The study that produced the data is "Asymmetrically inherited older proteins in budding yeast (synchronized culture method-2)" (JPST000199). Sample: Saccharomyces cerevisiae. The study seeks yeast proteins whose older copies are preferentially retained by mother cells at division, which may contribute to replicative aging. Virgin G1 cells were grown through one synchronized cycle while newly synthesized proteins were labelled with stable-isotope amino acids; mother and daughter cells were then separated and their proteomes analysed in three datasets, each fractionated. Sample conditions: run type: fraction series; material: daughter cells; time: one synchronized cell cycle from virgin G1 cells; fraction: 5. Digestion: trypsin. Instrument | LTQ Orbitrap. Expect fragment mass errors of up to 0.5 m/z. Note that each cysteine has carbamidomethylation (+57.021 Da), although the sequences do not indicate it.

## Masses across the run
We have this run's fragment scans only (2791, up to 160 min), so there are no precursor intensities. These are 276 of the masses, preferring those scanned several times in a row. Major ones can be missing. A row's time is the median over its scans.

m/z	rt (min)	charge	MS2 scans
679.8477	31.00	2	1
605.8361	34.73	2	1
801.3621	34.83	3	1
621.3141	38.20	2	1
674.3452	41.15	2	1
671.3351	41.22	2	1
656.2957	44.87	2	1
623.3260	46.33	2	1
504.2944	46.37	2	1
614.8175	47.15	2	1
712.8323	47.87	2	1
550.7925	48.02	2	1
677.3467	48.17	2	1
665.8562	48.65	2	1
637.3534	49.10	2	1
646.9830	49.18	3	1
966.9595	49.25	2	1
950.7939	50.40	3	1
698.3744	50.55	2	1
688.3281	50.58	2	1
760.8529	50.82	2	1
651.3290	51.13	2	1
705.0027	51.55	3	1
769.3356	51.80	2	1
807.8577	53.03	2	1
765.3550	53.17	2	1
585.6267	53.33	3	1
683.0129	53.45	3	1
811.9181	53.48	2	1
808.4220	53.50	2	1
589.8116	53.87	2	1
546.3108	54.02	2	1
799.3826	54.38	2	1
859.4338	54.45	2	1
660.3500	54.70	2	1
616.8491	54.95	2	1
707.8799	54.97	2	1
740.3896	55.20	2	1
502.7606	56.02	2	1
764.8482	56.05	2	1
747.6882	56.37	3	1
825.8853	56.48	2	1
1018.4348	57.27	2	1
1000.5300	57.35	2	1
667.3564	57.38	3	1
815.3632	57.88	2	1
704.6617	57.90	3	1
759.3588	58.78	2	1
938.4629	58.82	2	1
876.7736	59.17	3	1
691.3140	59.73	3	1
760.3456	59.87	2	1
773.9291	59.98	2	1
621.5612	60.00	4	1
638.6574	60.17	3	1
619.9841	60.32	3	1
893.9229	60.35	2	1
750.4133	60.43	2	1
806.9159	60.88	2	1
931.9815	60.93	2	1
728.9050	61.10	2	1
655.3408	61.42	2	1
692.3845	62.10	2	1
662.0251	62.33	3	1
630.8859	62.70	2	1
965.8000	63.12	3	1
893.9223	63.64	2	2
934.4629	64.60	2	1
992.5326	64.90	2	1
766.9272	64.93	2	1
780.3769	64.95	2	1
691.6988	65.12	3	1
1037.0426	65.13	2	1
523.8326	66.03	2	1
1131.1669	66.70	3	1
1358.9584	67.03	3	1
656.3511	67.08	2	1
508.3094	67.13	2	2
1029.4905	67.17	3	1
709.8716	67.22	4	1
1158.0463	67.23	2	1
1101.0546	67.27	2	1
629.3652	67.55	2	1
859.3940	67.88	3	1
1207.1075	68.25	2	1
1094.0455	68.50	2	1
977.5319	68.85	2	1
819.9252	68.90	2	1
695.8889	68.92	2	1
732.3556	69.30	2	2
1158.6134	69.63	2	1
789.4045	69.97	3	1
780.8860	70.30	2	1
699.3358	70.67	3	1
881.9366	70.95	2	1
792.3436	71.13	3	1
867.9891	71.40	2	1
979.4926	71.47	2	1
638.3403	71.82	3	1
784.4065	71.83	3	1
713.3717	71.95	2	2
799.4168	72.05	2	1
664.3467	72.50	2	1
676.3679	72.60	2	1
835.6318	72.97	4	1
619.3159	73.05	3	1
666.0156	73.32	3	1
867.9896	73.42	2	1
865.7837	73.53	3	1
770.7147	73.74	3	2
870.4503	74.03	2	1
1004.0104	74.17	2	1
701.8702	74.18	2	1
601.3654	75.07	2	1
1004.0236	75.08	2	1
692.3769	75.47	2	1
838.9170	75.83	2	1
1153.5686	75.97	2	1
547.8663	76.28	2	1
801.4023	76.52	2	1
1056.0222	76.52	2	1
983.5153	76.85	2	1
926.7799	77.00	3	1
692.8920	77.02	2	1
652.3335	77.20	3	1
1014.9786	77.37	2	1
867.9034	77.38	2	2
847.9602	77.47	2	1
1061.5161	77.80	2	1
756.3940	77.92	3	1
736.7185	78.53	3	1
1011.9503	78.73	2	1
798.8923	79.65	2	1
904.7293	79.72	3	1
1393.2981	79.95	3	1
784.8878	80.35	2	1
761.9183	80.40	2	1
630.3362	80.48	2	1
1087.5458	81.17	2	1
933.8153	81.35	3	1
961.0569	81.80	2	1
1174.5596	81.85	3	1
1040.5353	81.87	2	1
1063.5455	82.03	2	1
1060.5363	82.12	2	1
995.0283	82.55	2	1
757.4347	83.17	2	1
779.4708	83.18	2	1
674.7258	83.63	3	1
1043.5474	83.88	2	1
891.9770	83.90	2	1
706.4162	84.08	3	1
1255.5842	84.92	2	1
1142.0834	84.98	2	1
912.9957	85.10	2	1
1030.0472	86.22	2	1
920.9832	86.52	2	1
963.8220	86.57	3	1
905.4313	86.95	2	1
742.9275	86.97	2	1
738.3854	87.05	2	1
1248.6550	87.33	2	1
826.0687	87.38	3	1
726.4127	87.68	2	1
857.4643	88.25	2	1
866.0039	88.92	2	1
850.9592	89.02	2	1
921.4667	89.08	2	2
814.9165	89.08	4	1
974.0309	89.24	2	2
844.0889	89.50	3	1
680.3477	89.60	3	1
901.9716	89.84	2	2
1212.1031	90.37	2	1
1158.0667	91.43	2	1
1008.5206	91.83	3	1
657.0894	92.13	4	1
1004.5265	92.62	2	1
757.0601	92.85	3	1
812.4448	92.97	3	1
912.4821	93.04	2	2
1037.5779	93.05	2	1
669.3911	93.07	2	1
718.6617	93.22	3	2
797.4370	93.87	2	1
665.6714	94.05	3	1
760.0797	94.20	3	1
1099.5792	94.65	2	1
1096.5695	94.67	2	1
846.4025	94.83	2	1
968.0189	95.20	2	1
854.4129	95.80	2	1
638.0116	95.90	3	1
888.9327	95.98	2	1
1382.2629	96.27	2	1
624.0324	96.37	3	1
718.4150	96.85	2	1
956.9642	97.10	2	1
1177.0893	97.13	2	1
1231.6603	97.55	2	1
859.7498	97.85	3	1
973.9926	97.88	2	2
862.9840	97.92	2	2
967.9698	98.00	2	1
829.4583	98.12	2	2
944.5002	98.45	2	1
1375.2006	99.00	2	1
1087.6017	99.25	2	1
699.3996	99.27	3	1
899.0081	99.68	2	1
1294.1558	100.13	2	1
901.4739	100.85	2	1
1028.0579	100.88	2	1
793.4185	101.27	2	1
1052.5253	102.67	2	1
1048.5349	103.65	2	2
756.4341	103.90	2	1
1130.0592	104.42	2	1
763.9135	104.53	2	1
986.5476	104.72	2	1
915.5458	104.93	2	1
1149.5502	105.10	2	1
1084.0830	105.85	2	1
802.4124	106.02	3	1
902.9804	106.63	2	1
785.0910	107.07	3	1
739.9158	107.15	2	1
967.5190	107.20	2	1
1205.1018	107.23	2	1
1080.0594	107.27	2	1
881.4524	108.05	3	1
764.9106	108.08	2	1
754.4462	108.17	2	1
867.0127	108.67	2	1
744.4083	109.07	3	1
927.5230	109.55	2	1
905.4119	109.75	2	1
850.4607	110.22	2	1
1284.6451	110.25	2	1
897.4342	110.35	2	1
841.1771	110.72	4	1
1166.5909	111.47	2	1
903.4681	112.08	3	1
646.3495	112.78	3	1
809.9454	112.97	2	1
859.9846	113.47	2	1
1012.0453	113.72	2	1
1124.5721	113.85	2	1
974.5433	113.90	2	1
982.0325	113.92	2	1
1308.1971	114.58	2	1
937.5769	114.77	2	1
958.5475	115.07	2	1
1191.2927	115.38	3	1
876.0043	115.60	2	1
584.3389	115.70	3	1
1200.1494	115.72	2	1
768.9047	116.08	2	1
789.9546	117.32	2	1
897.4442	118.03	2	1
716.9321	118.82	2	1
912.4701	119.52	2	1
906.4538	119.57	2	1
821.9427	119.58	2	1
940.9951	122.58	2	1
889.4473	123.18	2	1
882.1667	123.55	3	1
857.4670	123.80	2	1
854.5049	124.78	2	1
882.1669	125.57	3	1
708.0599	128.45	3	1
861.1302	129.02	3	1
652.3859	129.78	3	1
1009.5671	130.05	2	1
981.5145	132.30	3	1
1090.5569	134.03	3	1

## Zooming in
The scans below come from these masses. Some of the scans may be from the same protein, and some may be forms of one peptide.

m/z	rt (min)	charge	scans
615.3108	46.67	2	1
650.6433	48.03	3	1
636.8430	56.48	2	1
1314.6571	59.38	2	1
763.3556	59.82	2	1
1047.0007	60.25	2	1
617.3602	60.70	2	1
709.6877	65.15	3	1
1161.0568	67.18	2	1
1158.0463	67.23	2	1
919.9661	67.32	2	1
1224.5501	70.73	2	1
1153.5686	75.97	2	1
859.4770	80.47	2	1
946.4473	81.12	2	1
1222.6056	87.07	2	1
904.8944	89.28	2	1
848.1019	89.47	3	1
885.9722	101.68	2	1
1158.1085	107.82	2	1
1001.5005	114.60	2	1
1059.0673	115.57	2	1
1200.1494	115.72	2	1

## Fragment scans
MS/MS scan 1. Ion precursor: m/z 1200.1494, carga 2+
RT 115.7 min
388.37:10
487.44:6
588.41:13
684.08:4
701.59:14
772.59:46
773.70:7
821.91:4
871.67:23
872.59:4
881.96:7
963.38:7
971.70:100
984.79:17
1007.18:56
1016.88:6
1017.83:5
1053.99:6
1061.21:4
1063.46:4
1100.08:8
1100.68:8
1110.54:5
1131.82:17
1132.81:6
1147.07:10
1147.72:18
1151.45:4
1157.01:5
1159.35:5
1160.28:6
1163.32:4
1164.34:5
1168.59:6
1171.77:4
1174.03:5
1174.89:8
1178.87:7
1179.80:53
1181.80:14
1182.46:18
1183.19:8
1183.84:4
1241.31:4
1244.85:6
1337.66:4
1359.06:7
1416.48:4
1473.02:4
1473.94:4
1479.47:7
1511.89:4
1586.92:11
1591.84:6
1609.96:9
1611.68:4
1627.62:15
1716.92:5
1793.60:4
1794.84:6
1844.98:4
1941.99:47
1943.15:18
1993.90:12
Best candidate: ISSVAPEENNNLFLVALTVGGVR, 0.99
Fragment matches: {"y4": 388.37, "y5": 487.44, "y6": 588.41, "y7": 701.59, "y8": 772.59, "y9": 871.67, "y10": 984.79, "y11": 1131.82, "y12": 1244.85, "y13": 1359.06, "y14": 1473.02, "y15": 1586.92, "y17": 1844.98, "y18": 1941.99, "y18(2+)": 971.70, "y19(2+)": 1007.18, "b14-17": 1511.89, "b15-18": 1609.96, "y8 iso1": 773.70, "y9 iso1": 872.59, "y11 iso1": 1132.81, "y14 iso1": 1473.94, "y18 iso1": 1943.15}

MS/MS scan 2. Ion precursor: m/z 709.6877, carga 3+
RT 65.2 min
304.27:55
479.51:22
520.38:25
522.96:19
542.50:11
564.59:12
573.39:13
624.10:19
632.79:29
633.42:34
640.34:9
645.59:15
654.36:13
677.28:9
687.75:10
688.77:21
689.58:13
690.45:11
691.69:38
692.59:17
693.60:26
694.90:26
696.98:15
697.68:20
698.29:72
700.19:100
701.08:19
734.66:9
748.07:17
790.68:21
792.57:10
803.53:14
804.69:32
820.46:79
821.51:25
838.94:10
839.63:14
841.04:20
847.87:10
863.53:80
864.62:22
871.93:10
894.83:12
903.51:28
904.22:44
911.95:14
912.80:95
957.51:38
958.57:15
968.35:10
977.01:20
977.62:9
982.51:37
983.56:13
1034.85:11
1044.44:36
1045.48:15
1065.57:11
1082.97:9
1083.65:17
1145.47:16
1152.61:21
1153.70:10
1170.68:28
Best candidate: no reliable match

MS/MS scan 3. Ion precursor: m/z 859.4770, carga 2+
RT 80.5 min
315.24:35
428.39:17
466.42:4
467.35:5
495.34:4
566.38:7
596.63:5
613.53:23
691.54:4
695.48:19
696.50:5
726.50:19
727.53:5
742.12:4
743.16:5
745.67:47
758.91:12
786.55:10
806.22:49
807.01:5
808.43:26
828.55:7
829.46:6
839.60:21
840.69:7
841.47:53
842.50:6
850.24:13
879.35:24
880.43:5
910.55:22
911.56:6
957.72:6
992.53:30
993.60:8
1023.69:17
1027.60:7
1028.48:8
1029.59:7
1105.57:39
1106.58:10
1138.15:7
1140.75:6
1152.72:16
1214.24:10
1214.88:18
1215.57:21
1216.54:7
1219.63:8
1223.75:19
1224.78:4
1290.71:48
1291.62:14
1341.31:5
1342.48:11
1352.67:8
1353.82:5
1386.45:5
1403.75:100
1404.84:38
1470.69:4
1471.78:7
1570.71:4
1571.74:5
Best candidate: VEHEAELALLNALPAK, 0.99
Fragment matches: {"y3": 315.24, "y4": 428.39, "y6": 613.53, "y7": 726.50, "y8": 839.60, "y9": 910.55, "y10": 1023.69, "y11": 1152.72, "y12": 1223.75, "y13": 1352.67, "y14(2+)": 745.67, "b4": 495.34, "b5": 566.38, "b6": 695.48, "b7": 808.43, "b8": 879.35, "b9": 992.53, "b10": 1105.57, "b11": 1219.63, "b12": 1290.71, "b13": 1403.75, "b15": 1571.74, "b15(2+)": 786.55, "y14-18": 1471.78, "a4": 467.35, "b6 iso1": 696.50, "y7 iso1": 727.53, "y8 iso1": 840.69, "b8 iso1": 880.43, "y9 iso1": 911.56, "b9 iso1": 993.60, "b10 iso1": 1106.58, "y12 iso1": 1224.78, "b12 iso1": 1291.62, "y13 iso1": 1353.82, "b13 iso1": 1404.84}

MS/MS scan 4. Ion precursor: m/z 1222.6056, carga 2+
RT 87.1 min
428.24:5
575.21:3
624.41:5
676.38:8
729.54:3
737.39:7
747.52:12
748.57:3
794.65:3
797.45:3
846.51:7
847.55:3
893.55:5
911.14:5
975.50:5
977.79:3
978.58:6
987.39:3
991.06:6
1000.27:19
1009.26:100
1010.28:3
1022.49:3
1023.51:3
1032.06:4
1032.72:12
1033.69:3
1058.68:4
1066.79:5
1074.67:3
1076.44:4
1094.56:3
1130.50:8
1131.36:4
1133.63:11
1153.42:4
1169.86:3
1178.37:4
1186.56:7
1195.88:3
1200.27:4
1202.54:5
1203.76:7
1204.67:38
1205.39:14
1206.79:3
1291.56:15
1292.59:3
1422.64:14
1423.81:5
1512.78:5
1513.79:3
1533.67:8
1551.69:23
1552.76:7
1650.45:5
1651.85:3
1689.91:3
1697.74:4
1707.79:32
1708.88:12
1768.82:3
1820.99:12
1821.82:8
Best candidate: LAGADPVLGVEMASTGEVATFGHSK, 0.99
Fragment matches: {"y5": 575.21, "y6": 676.38, "y7": 747.52, "y8": 846.51, "y9": 975.50, "y10": 1032.72, "y11": 1133.63, "y13": 1291.56, "y14": 1422.64, "y15": 1551.69, "y17": 1707.79, "y18": 1820.99, "y18(2+)": 911.14, "y20(2+)": 1009.26, "b7": 624.41, "b8": 737.39, "b10": 893.55, "b11": 1022.49, "b18": 1697.74, "b19": 1768.82, "y12-18": 1202.54, "y15-18": 1533.67, "y17-18": 1689.91, "y20-18(2+)": 1000.27, "b13-18": 1206.79, "y7 iso1": 748.57, "y8 iso1": 847.55, "y10 iso1": 1033.69, "y13 iso1": 1292.59, "y14 iso1": 1423.81, "y15 iso1": 1552.76, "y17 iso1": 1708.88, "y18 iso1": 1821.82}

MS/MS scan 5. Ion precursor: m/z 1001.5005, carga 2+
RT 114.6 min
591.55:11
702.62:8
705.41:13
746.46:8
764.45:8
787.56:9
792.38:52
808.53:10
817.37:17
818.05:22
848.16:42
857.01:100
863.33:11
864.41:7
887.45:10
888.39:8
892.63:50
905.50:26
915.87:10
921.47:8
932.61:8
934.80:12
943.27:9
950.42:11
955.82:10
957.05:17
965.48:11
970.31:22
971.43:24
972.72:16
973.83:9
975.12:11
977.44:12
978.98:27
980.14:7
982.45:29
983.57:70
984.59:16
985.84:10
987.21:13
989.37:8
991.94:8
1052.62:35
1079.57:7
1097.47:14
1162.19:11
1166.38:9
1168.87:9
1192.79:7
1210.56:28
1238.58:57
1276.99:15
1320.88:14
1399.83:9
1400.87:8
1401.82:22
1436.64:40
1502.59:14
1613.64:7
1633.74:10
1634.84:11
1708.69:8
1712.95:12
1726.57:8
Best candidate: FAAPLTYWFLSNSDLEK, 0.99
Fragment matches: {"y6": 705.41, "y7": 792.38, "y8": 905.50, "y9": 1052.62, "y10": 1238.58, "y11": 1401.82, "y12": 1502.59, "y13(2+)": 808.53, "y14": 1712.95, "y14(2+)": 857.01, "y15(2+)": 892.63, "b7": 764.45, "b8": 950.42, "b9": 1097.47, "b10": 1210.56, "b14": 1613.64, "y8-18": 887.45, "y14-18(2+)": 848.16, "b7-18": 746.46, "b8-18": 932.61, "b9-18": 1079.57, "b10-18": 1192.79, "b15-18": 1708.69}

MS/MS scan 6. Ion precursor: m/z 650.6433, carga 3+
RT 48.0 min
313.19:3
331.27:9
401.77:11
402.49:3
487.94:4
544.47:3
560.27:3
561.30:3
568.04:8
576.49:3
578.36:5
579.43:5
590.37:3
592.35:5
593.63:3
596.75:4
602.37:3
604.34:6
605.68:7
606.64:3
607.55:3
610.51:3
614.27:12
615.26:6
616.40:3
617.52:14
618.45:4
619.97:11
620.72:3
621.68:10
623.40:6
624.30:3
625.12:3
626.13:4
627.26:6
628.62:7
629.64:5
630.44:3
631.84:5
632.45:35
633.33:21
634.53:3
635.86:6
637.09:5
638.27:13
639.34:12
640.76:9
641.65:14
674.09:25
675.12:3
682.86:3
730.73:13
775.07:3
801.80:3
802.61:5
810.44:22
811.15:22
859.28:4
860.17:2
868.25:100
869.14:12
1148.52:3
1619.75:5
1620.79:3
Best candidate: SKDCIIVCGDVEQDRR, 0.99
Fragment matches: {"y6": 802.61, "y6(2+)": 401.77, "y8(2+)": 487.94, "y9(2+)": 568.04, "y10(2+)": 617.52, "y11(2+)": 674.09, "y12(2+)": 730.73, "y14(2+)": 868.25, "y15(3+)": 621.68, "b5": 604.34, "b10": 1148.52, "y2 or b3": 331.27, "y13(2+) or b14(2+)": 810.44}

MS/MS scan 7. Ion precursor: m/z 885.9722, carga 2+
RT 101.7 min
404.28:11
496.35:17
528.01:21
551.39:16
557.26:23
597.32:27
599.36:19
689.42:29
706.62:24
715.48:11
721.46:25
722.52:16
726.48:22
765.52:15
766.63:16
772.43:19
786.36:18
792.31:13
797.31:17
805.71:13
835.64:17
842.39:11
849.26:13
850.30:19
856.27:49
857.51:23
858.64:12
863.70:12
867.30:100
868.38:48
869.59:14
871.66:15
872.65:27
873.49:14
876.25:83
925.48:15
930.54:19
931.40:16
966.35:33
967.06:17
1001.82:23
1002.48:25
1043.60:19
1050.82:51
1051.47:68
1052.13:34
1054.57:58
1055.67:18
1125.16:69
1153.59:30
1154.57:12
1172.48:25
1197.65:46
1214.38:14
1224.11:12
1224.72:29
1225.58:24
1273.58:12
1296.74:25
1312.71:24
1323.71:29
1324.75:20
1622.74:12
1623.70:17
Best candidate: unassigned

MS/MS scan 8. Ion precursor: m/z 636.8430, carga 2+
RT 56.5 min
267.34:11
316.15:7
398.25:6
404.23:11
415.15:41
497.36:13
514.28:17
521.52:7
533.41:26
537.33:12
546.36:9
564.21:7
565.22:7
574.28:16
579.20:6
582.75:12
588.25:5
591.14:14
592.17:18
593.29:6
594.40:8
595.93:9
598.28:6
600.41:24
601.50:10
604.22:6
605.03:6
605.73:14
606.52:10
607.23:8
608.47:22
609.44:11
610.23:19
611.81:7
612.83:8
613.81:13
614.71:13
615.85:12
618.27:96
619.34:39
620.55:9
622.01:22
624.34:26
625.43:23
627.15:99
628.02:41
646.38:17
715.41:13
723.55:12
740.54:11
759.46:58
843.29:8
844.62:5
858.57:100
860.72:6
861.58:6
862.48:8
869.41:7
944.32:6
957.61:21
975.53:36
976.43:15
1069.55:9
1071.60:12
Best candidate: NSNVVIIEEAGK, 0.99
Fragment matches: {"y4": 404.23, "y5": 533.41, "y6": 646.38, "y7": 759.46, "y8": 858.57, "y9": 957.61, "y10": 1071.60, "b3": 316.15, "b4": 415.15, "b5": 514.28, "b7": 740.54, "b8": 869.41, "b10": 1069.55, "b4-17": 398.25, "b5-17": 497.36}

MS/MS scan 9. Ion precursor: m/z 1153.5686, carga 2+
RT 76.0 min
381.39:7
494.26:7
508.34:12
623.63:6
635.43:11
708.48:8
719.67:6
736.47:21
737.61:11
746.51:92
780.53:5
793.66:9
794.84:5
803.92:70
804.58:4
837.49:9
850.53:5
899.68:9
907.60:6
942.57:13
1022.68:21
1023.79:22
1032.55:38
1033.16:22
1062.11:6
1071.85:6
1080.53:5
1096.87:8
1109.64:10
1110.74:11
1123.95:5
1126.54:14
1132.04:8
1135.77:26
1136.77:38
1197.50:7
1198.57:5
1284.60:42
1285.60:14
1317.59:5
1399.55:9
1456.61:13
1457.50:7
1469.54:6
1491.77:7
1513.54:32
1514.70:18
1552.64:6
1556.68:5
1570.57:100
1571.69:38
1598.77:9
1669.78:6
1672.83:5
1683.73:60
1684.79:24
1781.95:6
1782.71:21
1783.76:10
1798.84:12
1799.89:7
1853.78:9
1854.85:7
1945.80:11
Best candidate: NKPLAVIGGGDSACEEAEFLTK, 0.99
Fragment matches: {"y4": 508.34, "y7": 837.49, "y9": 1126.54, "y10": 1197.50, "y11": 1284.60, "y12": 1399.55, "y13": 1456.61, "y14": 1513.54, "y15": 1570.57, "y16": 1683.73, "y17": 1782.71, "y18": 1853.78, "y20(2+)": 1032.55, "b7": 736.47, "b8": 793.66, "b9": 850.53, "b10": 907.60, "b11": 1022.68, "b12": 1109.64, "b16": 1598.77, "b17": 1669.78, "b18": 1798.84, "b19": 1945.80, "b21(2+)": 1080.53, "y15-18": 1552.64, "y6 or a7": 708.48, "b7 iso1": 737.61, "b8 iso1": 794.84, "y10 iso1": 1198.57, "y11 iso1": 1285.60, "y13 iso1": 1457.50, "y14 iso1": 1514.70, "y15 iso1": 1571.69, "y16 iso1": 1684.79, "y17 iso1": 1783.76, "b18 iso1": 1799.89, "y18 iso1": 1854.85}

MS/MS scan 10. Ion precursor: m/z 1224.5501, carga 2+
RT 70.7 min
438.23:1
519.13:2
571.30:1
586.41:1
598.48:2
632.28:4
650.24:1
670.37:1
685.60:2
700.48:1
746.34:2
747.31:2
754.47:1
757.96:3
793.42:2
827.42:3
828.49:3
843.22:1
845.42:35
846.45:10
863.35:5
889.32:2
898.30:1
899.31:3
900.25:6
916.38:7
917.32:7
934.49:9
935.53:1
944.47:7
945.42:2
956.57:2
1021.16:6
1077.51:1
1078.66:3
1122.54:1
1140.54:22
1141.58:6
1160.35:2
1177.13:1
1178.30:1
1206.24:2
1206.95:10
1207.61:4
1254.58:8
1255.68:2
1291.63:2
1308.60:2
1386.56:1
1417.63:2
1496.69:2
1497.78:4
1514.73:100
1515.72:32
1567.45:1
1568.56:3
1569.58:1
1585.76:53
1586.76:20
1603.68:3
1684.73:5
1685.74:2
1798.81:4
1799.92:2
Best candidate: EYDELNVAPYNPVVCSGPHCK, 0.99
Fragment matches: {"y8": 944.47, "y10": 1140.54, "y11": 1254.58, "y13": 1514.73, "y13(2+)": 757.96, "y14": 1585.76, "y15": 1684.73, "y16": 1798.81, "y18(2+)": 1021.16, "y19(2+)": 1078.66, "y20(2+)": 1160.35, "b7": 863.35, "b8": 934.49, "b11": 1308.60, "b14": 1603.68, "y7-18": 827.42, "y13-18": 1496.69, "y13-17": 1497.78, "b4-18": 519.13, "b5-18": 632.28, "b6-18": 746.34, "b8-18": 916.38, "y7 or b7-18": 845.42, "b8 iso1": 935.53, "y8 iso1": 945.42, "y10 iso1": 1141.58, "y11 iso1": 1255.68, "y13 iso1": 1515.72, "y15 iso1": 1685.74, "y16 iso1": 1799.92}

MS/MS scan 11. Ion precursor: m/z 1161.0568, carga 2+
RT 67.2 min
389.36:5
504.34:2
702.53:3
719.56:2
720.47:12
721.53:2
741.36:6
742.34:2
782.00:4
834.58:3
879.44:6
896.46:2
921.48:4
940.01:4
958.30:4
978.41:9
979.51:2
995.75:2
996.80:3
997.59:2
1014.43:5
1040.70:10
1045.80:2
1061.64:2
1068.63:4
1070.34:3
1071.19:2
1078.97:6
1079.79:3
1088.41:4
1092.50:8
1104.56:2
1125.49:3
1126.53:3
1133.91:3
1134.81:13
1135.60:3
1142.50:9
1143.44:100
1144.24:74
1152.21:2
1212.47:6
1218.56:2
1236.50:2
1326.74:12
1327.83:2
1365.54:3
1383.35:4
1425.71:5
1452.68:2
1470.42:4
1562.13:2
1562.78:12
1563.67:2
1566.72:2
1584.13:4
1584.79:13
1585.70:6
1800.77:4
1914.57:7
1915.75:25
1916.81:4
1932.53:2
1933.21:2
Best candidate: QISNSNDHVNGSFSNPLDIEK[Label:13C(6)], 0.99
Fragment matches: {"y6": 720.47, "y7": 834.58, "y8": 921.48, "y9": 1068.63, "y12": 1326.74, "y13": 1425.71, "y14": 1562.78, "y14(2+)": 782.00, "y17(2+)": 940.01, "y19(2+)": 1040.70, "y6-18": 702.53, "b7-18": 741.36, "b8-17": 879.44, "b9-17": 978.41, "b10-17": 1092.50, "b12-17": 1236.50, "b15-17": 1584.79, "precursor-18(2+)": 1152.21, "y6 iso1": 721.53, "b9-17 iso1": 979.51, "y12 iso1": 1327.83, "y14 iso1": 1563.67, "b15-17 iso1": 1585.70}

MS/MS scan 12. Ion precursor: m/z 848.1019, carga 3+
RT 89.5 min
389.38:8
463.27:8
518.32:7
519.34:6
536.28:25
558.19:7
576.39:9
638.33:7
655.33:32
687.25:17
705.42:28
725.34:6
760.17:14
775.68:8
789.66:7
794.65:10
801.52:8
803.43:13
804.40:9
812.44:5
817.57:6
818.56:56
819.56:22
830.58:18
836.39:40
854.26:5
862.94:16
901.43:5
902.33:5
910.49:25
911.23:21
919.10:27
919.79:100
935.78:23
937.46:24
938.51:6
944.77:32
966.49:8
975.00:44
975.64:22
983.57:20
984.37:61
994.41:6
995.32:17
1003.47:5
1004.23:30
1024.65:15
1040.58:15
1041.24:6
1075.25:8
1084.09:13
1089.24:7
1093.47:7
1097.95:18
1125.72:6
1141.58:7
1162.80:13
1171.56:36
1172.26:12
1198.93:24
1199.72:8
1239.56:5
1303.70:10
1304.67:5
Best candidate: VTFDIEPYK[Label:13C(6)]PINTSLYLCDNK[Label:13C(6)], 0.90
Fragment matches: {"y5": 655.33, "y6": 818.56, "y13(2+)": 789.66, "y15(2+)": 919.79, "y16(2+)": 984.37, "y17(2+)": 1040.58, "y18(2+)": 1097.95, "y19(2+)": 1171.56, "b4": 463.27, "b5": 576.39, "b6": 705.42, "b15(2+)": 862.94, "b16(2+)": 944.77, "y5-17": 638.33, "y6-17": 801.52, "y18-18(2+)": 1089.24, "y19-18(2+)": 1162.80, "b6-18": 687.25, "b16-18(2+)": 935.78, "a8": 937.46, "y6 iso1": 819.56}

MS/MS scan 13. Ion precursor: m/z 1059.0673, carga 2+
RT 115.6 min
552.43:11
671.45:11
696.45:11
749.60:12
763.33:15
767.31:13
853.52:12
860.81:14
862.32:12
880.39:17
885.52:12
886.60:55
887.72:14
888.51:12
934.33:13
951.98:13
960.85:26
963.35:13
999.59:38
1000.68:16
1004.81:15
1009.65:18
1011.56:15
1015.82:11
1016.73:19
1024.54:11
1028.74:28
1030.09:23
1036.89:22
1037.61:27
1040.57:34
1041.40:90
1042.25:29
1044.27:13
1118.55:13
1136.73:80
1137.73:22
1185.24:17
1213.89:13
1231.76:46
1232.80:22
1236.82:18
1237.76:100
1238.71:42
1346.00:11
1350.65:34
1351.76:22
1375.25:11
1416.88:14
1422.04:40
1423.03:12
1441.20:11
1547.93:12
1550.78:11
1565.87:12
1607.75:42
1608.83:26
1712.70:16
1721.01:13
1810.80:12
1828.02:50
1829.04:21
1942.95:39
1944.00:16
Best candidate: VPTVIGEAITHINTLFDDR[Label:13C(6)], 0.99
Fragment matches: {"y5": 671.45, "y7": 886.60, "y8": 999.59, "y9": 1136.73, "y10": 1237.76, "y11": 1350.65, "y12": 1422.04, "y13": 1550.78, "y14": 1607.75, "y15": 1721.01, "y18(2+)": 1009.65, "b7": 696.45, "b12": 1231.76, "b13": 1346.00, "b8-18": 749.60, "b12-18": 1213.89, "b8 or y13-18(2+)": 767.31, "b11 or y9-18": 1118.55, "y7 iso1": 887.72, "y8 iso1": 1000.68, "y9 iso1": 1137.73, "b12 iso1": 1232.80, "y10 iso1": 1238.71, "y11 iso1": 1351.76, "y12 iso1": 1423.03, "y14 iso1": 1608.83}

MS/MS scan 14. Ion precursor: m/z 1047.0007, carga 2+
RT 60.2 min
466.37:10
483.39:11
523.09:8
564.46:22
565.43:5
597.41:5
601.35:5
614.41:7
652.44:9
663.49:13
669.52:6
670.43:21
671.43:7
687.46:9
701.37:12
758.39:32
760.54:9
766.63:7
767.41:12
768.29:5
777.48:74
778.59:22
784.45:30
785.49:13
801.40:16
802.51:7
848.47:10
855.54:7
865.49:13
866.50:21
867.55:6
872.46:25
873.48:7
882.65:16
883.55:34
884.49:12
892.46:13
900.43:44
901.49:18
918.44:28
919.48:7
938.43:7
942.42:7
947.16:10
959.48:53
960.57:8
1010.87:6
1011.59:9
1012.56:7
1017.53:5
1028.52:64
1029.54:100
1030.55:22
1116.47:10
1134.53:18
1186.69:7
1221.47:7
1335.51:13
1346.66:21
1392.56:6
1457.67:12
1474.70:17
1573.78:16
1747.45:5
Best candidate: SIGYVVQCQVSNGPEEQAK, 0.99
Fragment matches: {"y6": 701.37, "y7": 758.39, "y8": 872.46, "y9": 959.48, "y11": 1186.69, "y12": 1346.66, "y13": 1474.70, "y14": 1573.78, "y16(2+)": 918.44, "y17(2+)": 947.16, "b10": 1134.53, "b13": 1392.56, "y8-17": 855.54, "y9-17": 942.42, "y13-17": 1457.67, "b6-18": 601.35, "b9-18": 1017.53, "y8 iso1": 873.48, "y9 iso1": 960.57}

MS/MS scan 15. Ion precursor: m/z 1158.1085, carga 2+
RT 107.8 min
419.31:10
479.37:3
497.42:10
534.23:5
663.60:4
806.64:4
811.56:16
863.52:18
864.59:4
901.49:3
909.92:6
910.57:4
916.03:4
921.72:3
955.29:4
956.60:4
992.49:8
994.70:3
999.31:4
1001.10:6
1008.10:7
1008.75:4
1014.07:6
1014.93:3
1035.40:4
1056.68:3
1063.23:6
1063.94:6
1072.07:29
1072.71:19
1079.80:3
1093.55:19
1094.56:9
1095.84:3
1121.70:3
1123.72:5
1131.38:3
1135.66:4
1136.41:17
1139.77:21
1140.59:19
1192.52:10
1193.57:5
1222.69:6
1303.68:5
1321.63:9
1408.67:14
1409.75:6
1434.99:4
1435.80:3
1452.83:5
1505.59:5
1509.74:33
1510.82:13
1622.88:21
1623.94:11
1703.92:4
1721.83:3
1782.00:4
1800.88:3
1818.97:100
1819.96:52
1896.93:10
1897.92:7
Best candidate: TAKPVPVITSEVTESLEDMIR, 0.99
Fragment matches: {"y3": 419.31, "y4": 534.23, "y7": 863.52, "y8": 992.49, "y9": 1093.55, "y10": 1192.52, "y11": 1321.63, "y12": 1408.67, "y13": 1509.74, "y14": 1622.88, "y15": 1721.83, "y16": 1818.97, "y16(2+)": 909.92, "y18(2+)": 1008.10, "y19(2+)": 1072.07, "b5": 497.42, "b8": 806.64, "b10": 994.70, "b11": 1123.72, "b12": 1222.69, "b14": 1452.83, "b17": 1782.00, "b18": 1896.93, "y11-18": 1303.68, "y15-18": 1703.92, "y16-18": 1800.88, "b5-18": 479.37, "y7 iso1": 864.59, "y9 iso1": 1094.56, "y10 iso1": 1193.57, "y12 iso1": 1409.75, "y13 iso1": 1510.82, "y14 iso1": 1623.94, "y16 iso1": 1819.96, "b18 iso1": 1897.92}

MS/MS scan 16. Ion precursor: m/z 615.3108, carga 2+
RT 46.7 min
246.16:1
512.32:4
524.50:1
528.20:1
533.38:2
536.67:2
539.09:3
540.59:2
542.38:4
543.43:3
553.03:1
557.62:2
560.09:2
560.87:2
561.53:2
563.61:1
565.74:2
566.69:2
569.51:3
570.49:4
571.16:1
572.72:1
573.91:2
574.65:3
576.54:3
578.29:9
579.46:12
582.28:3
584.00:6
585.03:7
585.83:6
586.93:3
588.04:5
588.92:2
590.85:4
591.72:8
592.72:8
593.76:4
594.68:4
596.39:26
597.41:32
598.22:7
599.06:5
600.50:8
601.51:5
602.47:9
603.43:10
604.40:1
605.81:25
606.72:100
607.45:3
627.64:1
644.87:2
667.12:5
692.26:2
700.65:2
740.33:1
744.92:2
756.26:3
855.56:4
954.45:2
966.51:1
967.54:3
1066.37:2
Best candidate: QFVVEDHEVK, 0.99
Fragment matches: {"y4": 512.32, "y6": 756.26, "b5": 603.43, "b8-17": 967.54, "b9-17": 1066.37, "precursor-18(2+)": 606.72, "b5 iso1": 604.40}

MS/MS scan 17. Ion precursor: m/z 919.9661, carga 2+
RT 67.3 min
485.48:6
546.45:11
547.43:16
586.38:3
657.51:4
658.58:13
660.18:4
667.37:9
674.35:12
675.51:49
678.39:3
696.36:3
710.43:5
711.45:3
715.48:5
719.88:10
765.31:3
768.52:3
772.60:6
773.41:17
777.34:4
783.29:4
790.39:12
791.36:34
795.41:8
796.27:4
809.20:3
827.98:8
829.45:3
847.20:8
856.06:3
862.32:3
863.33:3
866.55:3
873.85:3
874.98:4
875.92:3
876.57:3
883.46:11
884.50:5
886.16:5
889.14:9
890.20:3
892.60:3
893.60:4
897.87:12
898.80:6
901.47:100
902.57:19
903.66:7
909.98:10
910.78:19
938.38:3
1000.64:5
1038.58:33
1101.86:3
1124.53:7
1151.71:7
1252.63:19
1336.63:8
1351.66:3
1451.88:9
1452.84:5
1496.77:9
Best candidate: IATDSVTIHWENEPVK, 0.99
Fragment matches: {"y5": 586.38, "y6": 715.48, "y7": 901.47, "y8": 1038.58, "y9": 1151.71, "y10": 1252.63, "y11": 1351.66, "y12(2+)": 719.88, "y14(2+)": 827.98, "b9": 938.38, "b10": 1124.53, "b13": 1496.77, "b15(2+)": 847.20, "y7-18": 883.46, "y11-18(2+)": 667.37, "b12-18(2+)": 675.51, "a8": 773.41, "y7 iso1": 902.57}

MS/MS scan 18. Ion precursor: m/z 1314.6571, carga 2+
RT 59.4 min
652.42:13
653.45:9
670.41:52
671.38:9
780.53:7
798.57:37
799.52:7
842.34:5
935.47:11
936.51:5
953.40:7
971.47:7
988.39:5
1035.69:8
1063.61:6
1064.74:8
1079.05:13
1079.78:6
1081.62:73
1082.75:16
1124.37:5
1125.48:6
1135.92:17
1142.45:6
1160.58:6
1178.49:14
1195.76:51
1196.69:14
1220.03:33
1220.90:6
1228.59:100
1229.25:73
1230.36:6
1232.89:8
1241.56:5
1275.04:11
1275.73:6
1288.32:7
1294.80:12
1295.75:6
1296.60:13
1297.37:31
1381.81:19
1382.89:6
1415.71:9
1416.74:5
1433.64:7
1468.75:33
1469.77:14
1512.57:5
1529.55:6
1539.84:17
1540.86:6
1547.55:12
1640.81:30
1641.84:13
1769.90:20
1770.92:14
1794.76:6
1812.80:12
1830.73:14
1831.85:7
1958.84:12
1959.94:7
Best candidate: GDGEISSNVETASSVNPSVKPQNAIK, 0.99
Fragment matches: {"y6": 670.41, "y7": 798.57, "y10": 1081.62, "y11": 1195.76, "y12": 1294.80, "y13": 1381.81, "y14": 1468.75, "y15": 1539.84, "y16": 1640.81, "y17": 1769.90, "y18(2+)": 935.47, "y20(2+)": 1035.69, "y21(2+)": 1079.05, "y22(2+)": 1135.92, "y24(2+)": 1228.59, "b10": 988.39, "b12": 1160.58, "b15": 1433.64, "b16": 1547.55, "b19": 1830.73, "b20": 1958.84, "b25(2+)": 1241.56, "y6-18": 652.42, "y7-18": 780.53, "y10-18": 1063.61, "b9-17": 842.34, "b10-17": 971.47, "b12-18": 1142.45, "b15-18": 1415.71, "b16-18": 1529.55, "b19-18": 1812.80, "y6 iso1": 671.38, "y7 iso1": 799.52, "y10 iso1": 1082.75, "y11 iso1": 1196.69, "y12 iso1": 1295.75, "y13 iso1": 1382.89, "y14 iso1": 1469.77, "y15 iso1": 1540.86, "y16 iso1": 1641.84, "y17 iso1": 1770.92, "b19 iso1": 1831.85, "b20 iso1": 1959.94}

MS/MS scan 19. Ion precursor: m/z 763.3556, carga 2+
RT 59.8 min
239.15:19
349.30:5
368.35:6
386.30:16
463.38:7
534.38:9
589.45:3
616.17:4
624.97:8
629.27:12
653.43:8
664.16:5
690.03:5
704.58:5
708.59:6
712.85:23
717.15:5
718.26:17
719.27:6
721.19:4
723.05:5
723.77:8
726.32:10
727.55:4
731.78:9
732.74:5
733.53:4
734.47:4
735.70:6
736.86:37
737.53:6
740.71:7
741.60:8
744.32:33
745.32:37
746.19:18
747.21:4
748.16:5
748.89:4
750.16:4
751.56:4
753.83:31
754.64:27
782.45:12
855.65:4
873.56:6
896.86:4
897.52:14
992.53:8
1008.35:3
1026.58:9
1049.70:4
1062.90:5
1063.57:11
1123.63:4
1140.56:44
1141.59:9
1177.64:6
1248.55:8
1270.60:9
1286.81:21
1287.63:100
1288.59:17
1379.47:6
Best candidate: THFNEDELANAMK[Label:13C(6)], 0.99
Fragment matches: {"y6": 653.43, "y7": 782.45, "y8": 897.52, "y9": 1026.58, "y10": 1140.56, "y11": 1287.63, "y12(2+)": 712.85, "b2": 239.15, "b3": 386.30, "b5": 629.27, "b6": 744.32, "y11-17": 1270.60, "b6-18": 726.32, "y10 iso1": 1141.59, "y11 iso1": 1288.59}

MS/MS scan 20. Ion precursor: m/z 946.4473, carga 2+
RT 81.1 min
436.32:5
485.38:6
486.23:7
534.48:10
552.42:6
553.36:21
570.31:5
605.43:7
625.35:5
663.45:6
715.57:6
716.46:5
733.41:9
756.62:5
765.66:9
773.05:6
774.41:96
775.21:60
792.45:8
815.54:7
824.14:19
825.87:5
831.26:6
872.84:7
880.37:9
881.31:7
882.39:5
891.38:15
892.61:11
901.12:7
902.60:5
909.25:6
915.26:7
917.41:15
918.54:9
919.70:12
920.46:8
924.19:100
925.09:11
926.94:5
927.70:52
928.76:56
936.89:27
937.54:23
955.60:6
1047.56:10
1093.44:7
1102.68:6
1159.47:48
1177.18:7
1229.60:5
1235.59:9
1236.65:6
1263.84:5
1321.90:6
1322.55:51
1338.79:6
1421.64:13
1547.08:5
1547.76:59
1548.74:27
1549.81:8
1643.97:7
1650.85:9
Best candidate: QITQVYGFYEECLNK, 0.99
Fragment matches: {"y4": 534.48, "y5": 663.45, "y6": 792.45, "y9": 1159.47, "y10": 1322.55, "y11": 1421.64, "y13": 1650.85, "y13(2+)": 825.87, "b5": 570.31, "b6": 733.41, "b10": 1229.60, "b5-18": 552.42, "b5-17": 553.36}

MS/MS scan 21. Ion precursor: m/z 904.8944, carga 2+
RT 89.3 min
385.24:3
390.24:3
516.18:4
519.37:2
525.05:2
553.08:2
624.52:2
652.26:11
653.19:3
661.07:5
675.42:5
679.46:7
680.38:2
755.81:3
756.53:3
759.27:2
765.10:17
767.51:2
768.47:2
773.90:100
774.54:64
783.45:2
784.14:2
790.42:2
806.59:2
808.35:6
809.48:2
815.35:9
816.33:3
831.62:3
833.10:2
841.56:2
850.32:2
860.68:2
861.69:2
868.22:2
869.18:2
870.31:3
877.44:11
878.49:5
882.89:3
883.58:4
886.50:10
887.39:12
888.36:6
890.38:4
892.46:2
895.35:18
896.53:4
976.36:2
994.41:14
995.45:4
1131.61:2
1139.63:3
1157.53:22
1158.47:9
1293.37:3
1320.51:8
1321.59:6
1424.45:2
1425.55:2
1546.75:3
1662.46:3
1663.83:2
Best candidate: FDPEYYVSEYMTHK, 0.99
Fragment matches: {"y3": 385.24, "y4": 516.18, "y5": 679.46, "y6": 808.35, "y7": 895.35, "y8": 994.41, "y9": 1157.53, "y10": 1320.51, "y12": 1546.75, "y12(2+)": 773.90, "b5": 652.26, "b6": 815.35, "b10": 1293.37, "b11": 1424.45, "y7-18": 877.44, "y8-18": 976.36, "y9-18": 1139.63, "y12-18(2+)": 765.10, "b5 iso1": 653.19, "y5 iso1": 680.38, "y6 iso1": 809.48, "b6 iso1": 816.33, "y7-18 iso1": 878.49, "y7 iso1": 896.53, "y8 iso1": 995.45, "y9 iso1": 1158.47, "y10 iso1": 1321.59, "b11 iso1": 1425.55}

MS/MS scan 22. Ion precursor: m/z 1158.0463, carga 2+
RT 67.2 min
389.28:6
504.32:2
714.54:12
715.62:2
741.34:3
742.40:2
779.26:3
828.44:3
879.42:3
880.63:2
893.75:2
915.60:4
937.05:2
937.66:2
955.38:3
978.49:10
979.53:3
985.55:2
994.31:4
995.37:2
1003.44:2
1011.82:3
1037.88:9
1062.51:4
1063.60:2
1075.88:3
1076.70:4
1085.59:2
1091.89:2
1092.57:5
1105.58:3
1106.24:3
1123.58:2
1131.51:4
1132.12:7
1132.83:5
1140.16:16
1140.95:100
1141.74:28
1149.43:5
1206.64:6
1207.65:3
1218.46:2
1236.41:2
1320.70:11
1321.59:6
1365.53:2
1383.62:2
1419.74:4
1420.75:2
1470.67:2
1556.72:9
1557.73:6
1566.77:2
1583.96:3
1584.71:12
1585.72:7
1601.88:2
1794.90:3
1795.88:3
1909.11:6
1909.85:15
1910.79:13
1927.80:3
Relative to scan 11, the neutral mass is about 6.02 Da lighter. Moved by the same mass: scan 11's y6 to 714.54, y7 to 828.44, y8 to 915.60, y9 to 1062.51, y12 to 1320.70.
Best candidate: QISNSNDHVNGSFSNPLDIEK, 0.99
Fragment matches: {"y3": 389.28, "y4": 504.32, "y6": 714.54, "y7": 828.44, "y8": 915.60, "y9": 1062.51, "y11": 1206.64, "y12": 1320.70, "y13": 1419.74, "y14": 1556.72, "y17(2+)": 937.05, "y19(2+)": 1037.88, "y10-18": 1131.51, "b7-18": 741.34, "b8-17": 879.42, "b9-17": 978.49, "b10-17": 1092.57, "b13-17": 1383.62, "b14-17": 1470.67, "b15-17": 1584.71, "b17-17": 1794.90, "b18-17": 1909.85, "y6 iso1": 715.62, "b9-17 iso1": 979.53, "y9 iso1": 1063.60, "y11 iso1": 1207.65, "y12 iso1": 1321.59, "y13 iso1": 1420.75, "y14 iso1": 1557.73, "b15-17 iso1": 1585.72, "b17-17 iso1": 1795.88, "b18-17 iso1": 1910.79}

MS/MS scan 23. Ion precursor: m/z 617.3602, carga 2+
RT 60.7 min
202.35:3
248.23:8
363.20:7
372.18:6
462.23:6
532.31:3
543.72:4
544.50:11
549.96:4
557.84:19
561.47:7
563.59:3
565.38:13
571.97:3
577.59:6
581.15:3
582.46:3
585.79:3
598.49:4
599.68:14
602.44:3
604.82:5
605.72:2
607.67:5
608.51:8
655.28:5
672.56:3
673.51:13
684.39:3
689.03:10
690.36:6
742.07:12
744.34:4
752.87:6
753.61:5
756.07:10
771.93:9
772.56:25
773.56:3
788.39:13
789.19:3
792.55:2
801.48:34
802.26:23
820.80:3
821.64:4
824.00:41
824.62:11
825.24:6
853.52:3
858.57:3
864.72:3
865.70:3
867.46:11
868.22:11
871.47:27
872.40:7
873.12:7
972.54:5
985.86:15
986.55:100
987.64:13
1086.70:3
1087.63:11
Best candidate: unidentified

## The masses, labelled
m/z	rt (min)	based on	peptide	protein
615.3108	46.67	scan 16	QFVVEDHEVK	SEY1
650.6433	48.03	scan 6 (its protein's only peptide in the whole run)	SKDCIIVCGDVEQDRR	PDE1 (rests on one peptide)
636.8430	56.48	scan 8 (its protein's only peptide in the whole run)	NSNVVIIEEAGK	UPF3 (rests on one peptide)
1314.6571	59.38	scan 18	GDGEISSNVETASSVNPSVKPQNAIK	SEC7
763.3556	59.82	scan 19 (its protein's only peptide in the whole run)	THFNEDELANAMK[Label:13C(6)]	RGD2 (rests on one peptide)
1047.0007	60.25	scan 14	SIGYVVQCQVSNGPEEQAK	KAP122
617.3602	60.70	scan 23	unknown	-
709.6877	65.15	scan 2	unknown	-
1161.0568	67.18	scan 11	QISNSNDHVNGSFSNPLDIEK[Label:13C(6)]	ADE2
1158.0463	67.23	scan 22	QISNSNDHVNGSFSNPLDIEK	ADE2
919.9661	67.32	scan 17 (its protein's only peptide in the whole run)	IATDSVTIHWENEPVK	YEL043W (rests on one peptide)
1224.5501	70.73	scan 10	EYDELNVAPYNPVVCSGPHCK	SEC23
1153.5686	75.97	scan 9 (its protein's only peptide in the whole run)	NKPLAVIGGGDSACEEAEFLTK	TRR2 (rests on one peptide)
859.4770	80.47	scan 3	VEHEAELALLNALPAK	NUG1
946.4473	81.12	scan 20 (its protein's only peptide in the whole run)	QITQVYGFYEECLNK	SIT4 (rests on one peptide)
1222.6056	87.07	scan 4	LAGADPVLGVEMASTGEVATFGHSK	URA2
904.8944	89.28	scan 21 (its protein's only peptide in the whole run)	FDPEYYVSEYMTHK	SHQ1 (rests on one peptide)
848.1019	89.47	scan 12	VTFDIEPYK[Label:13C(6)]PINTSLYLCDNK[Label:13C(6)]	SUP45
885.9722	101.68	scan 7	unknown	-
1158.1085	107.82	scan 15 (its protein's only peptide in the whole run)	TAKPVPVITSEVTESLEDMIR	MPP10 (rests on one peptide)
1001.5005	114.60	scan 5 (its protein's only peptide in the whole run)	FAAPLTYWFLSNSDLEK	GNT1 (rests on one peptide)
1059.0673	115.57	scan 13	VPTVIGEAITHINTLFDDR[Label:13C(6)]	TPS3
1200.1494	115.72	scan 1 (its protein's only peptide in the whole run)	ISSVAPEENNNLFLVALTVGGVR	NUP170 (rests on one peptide)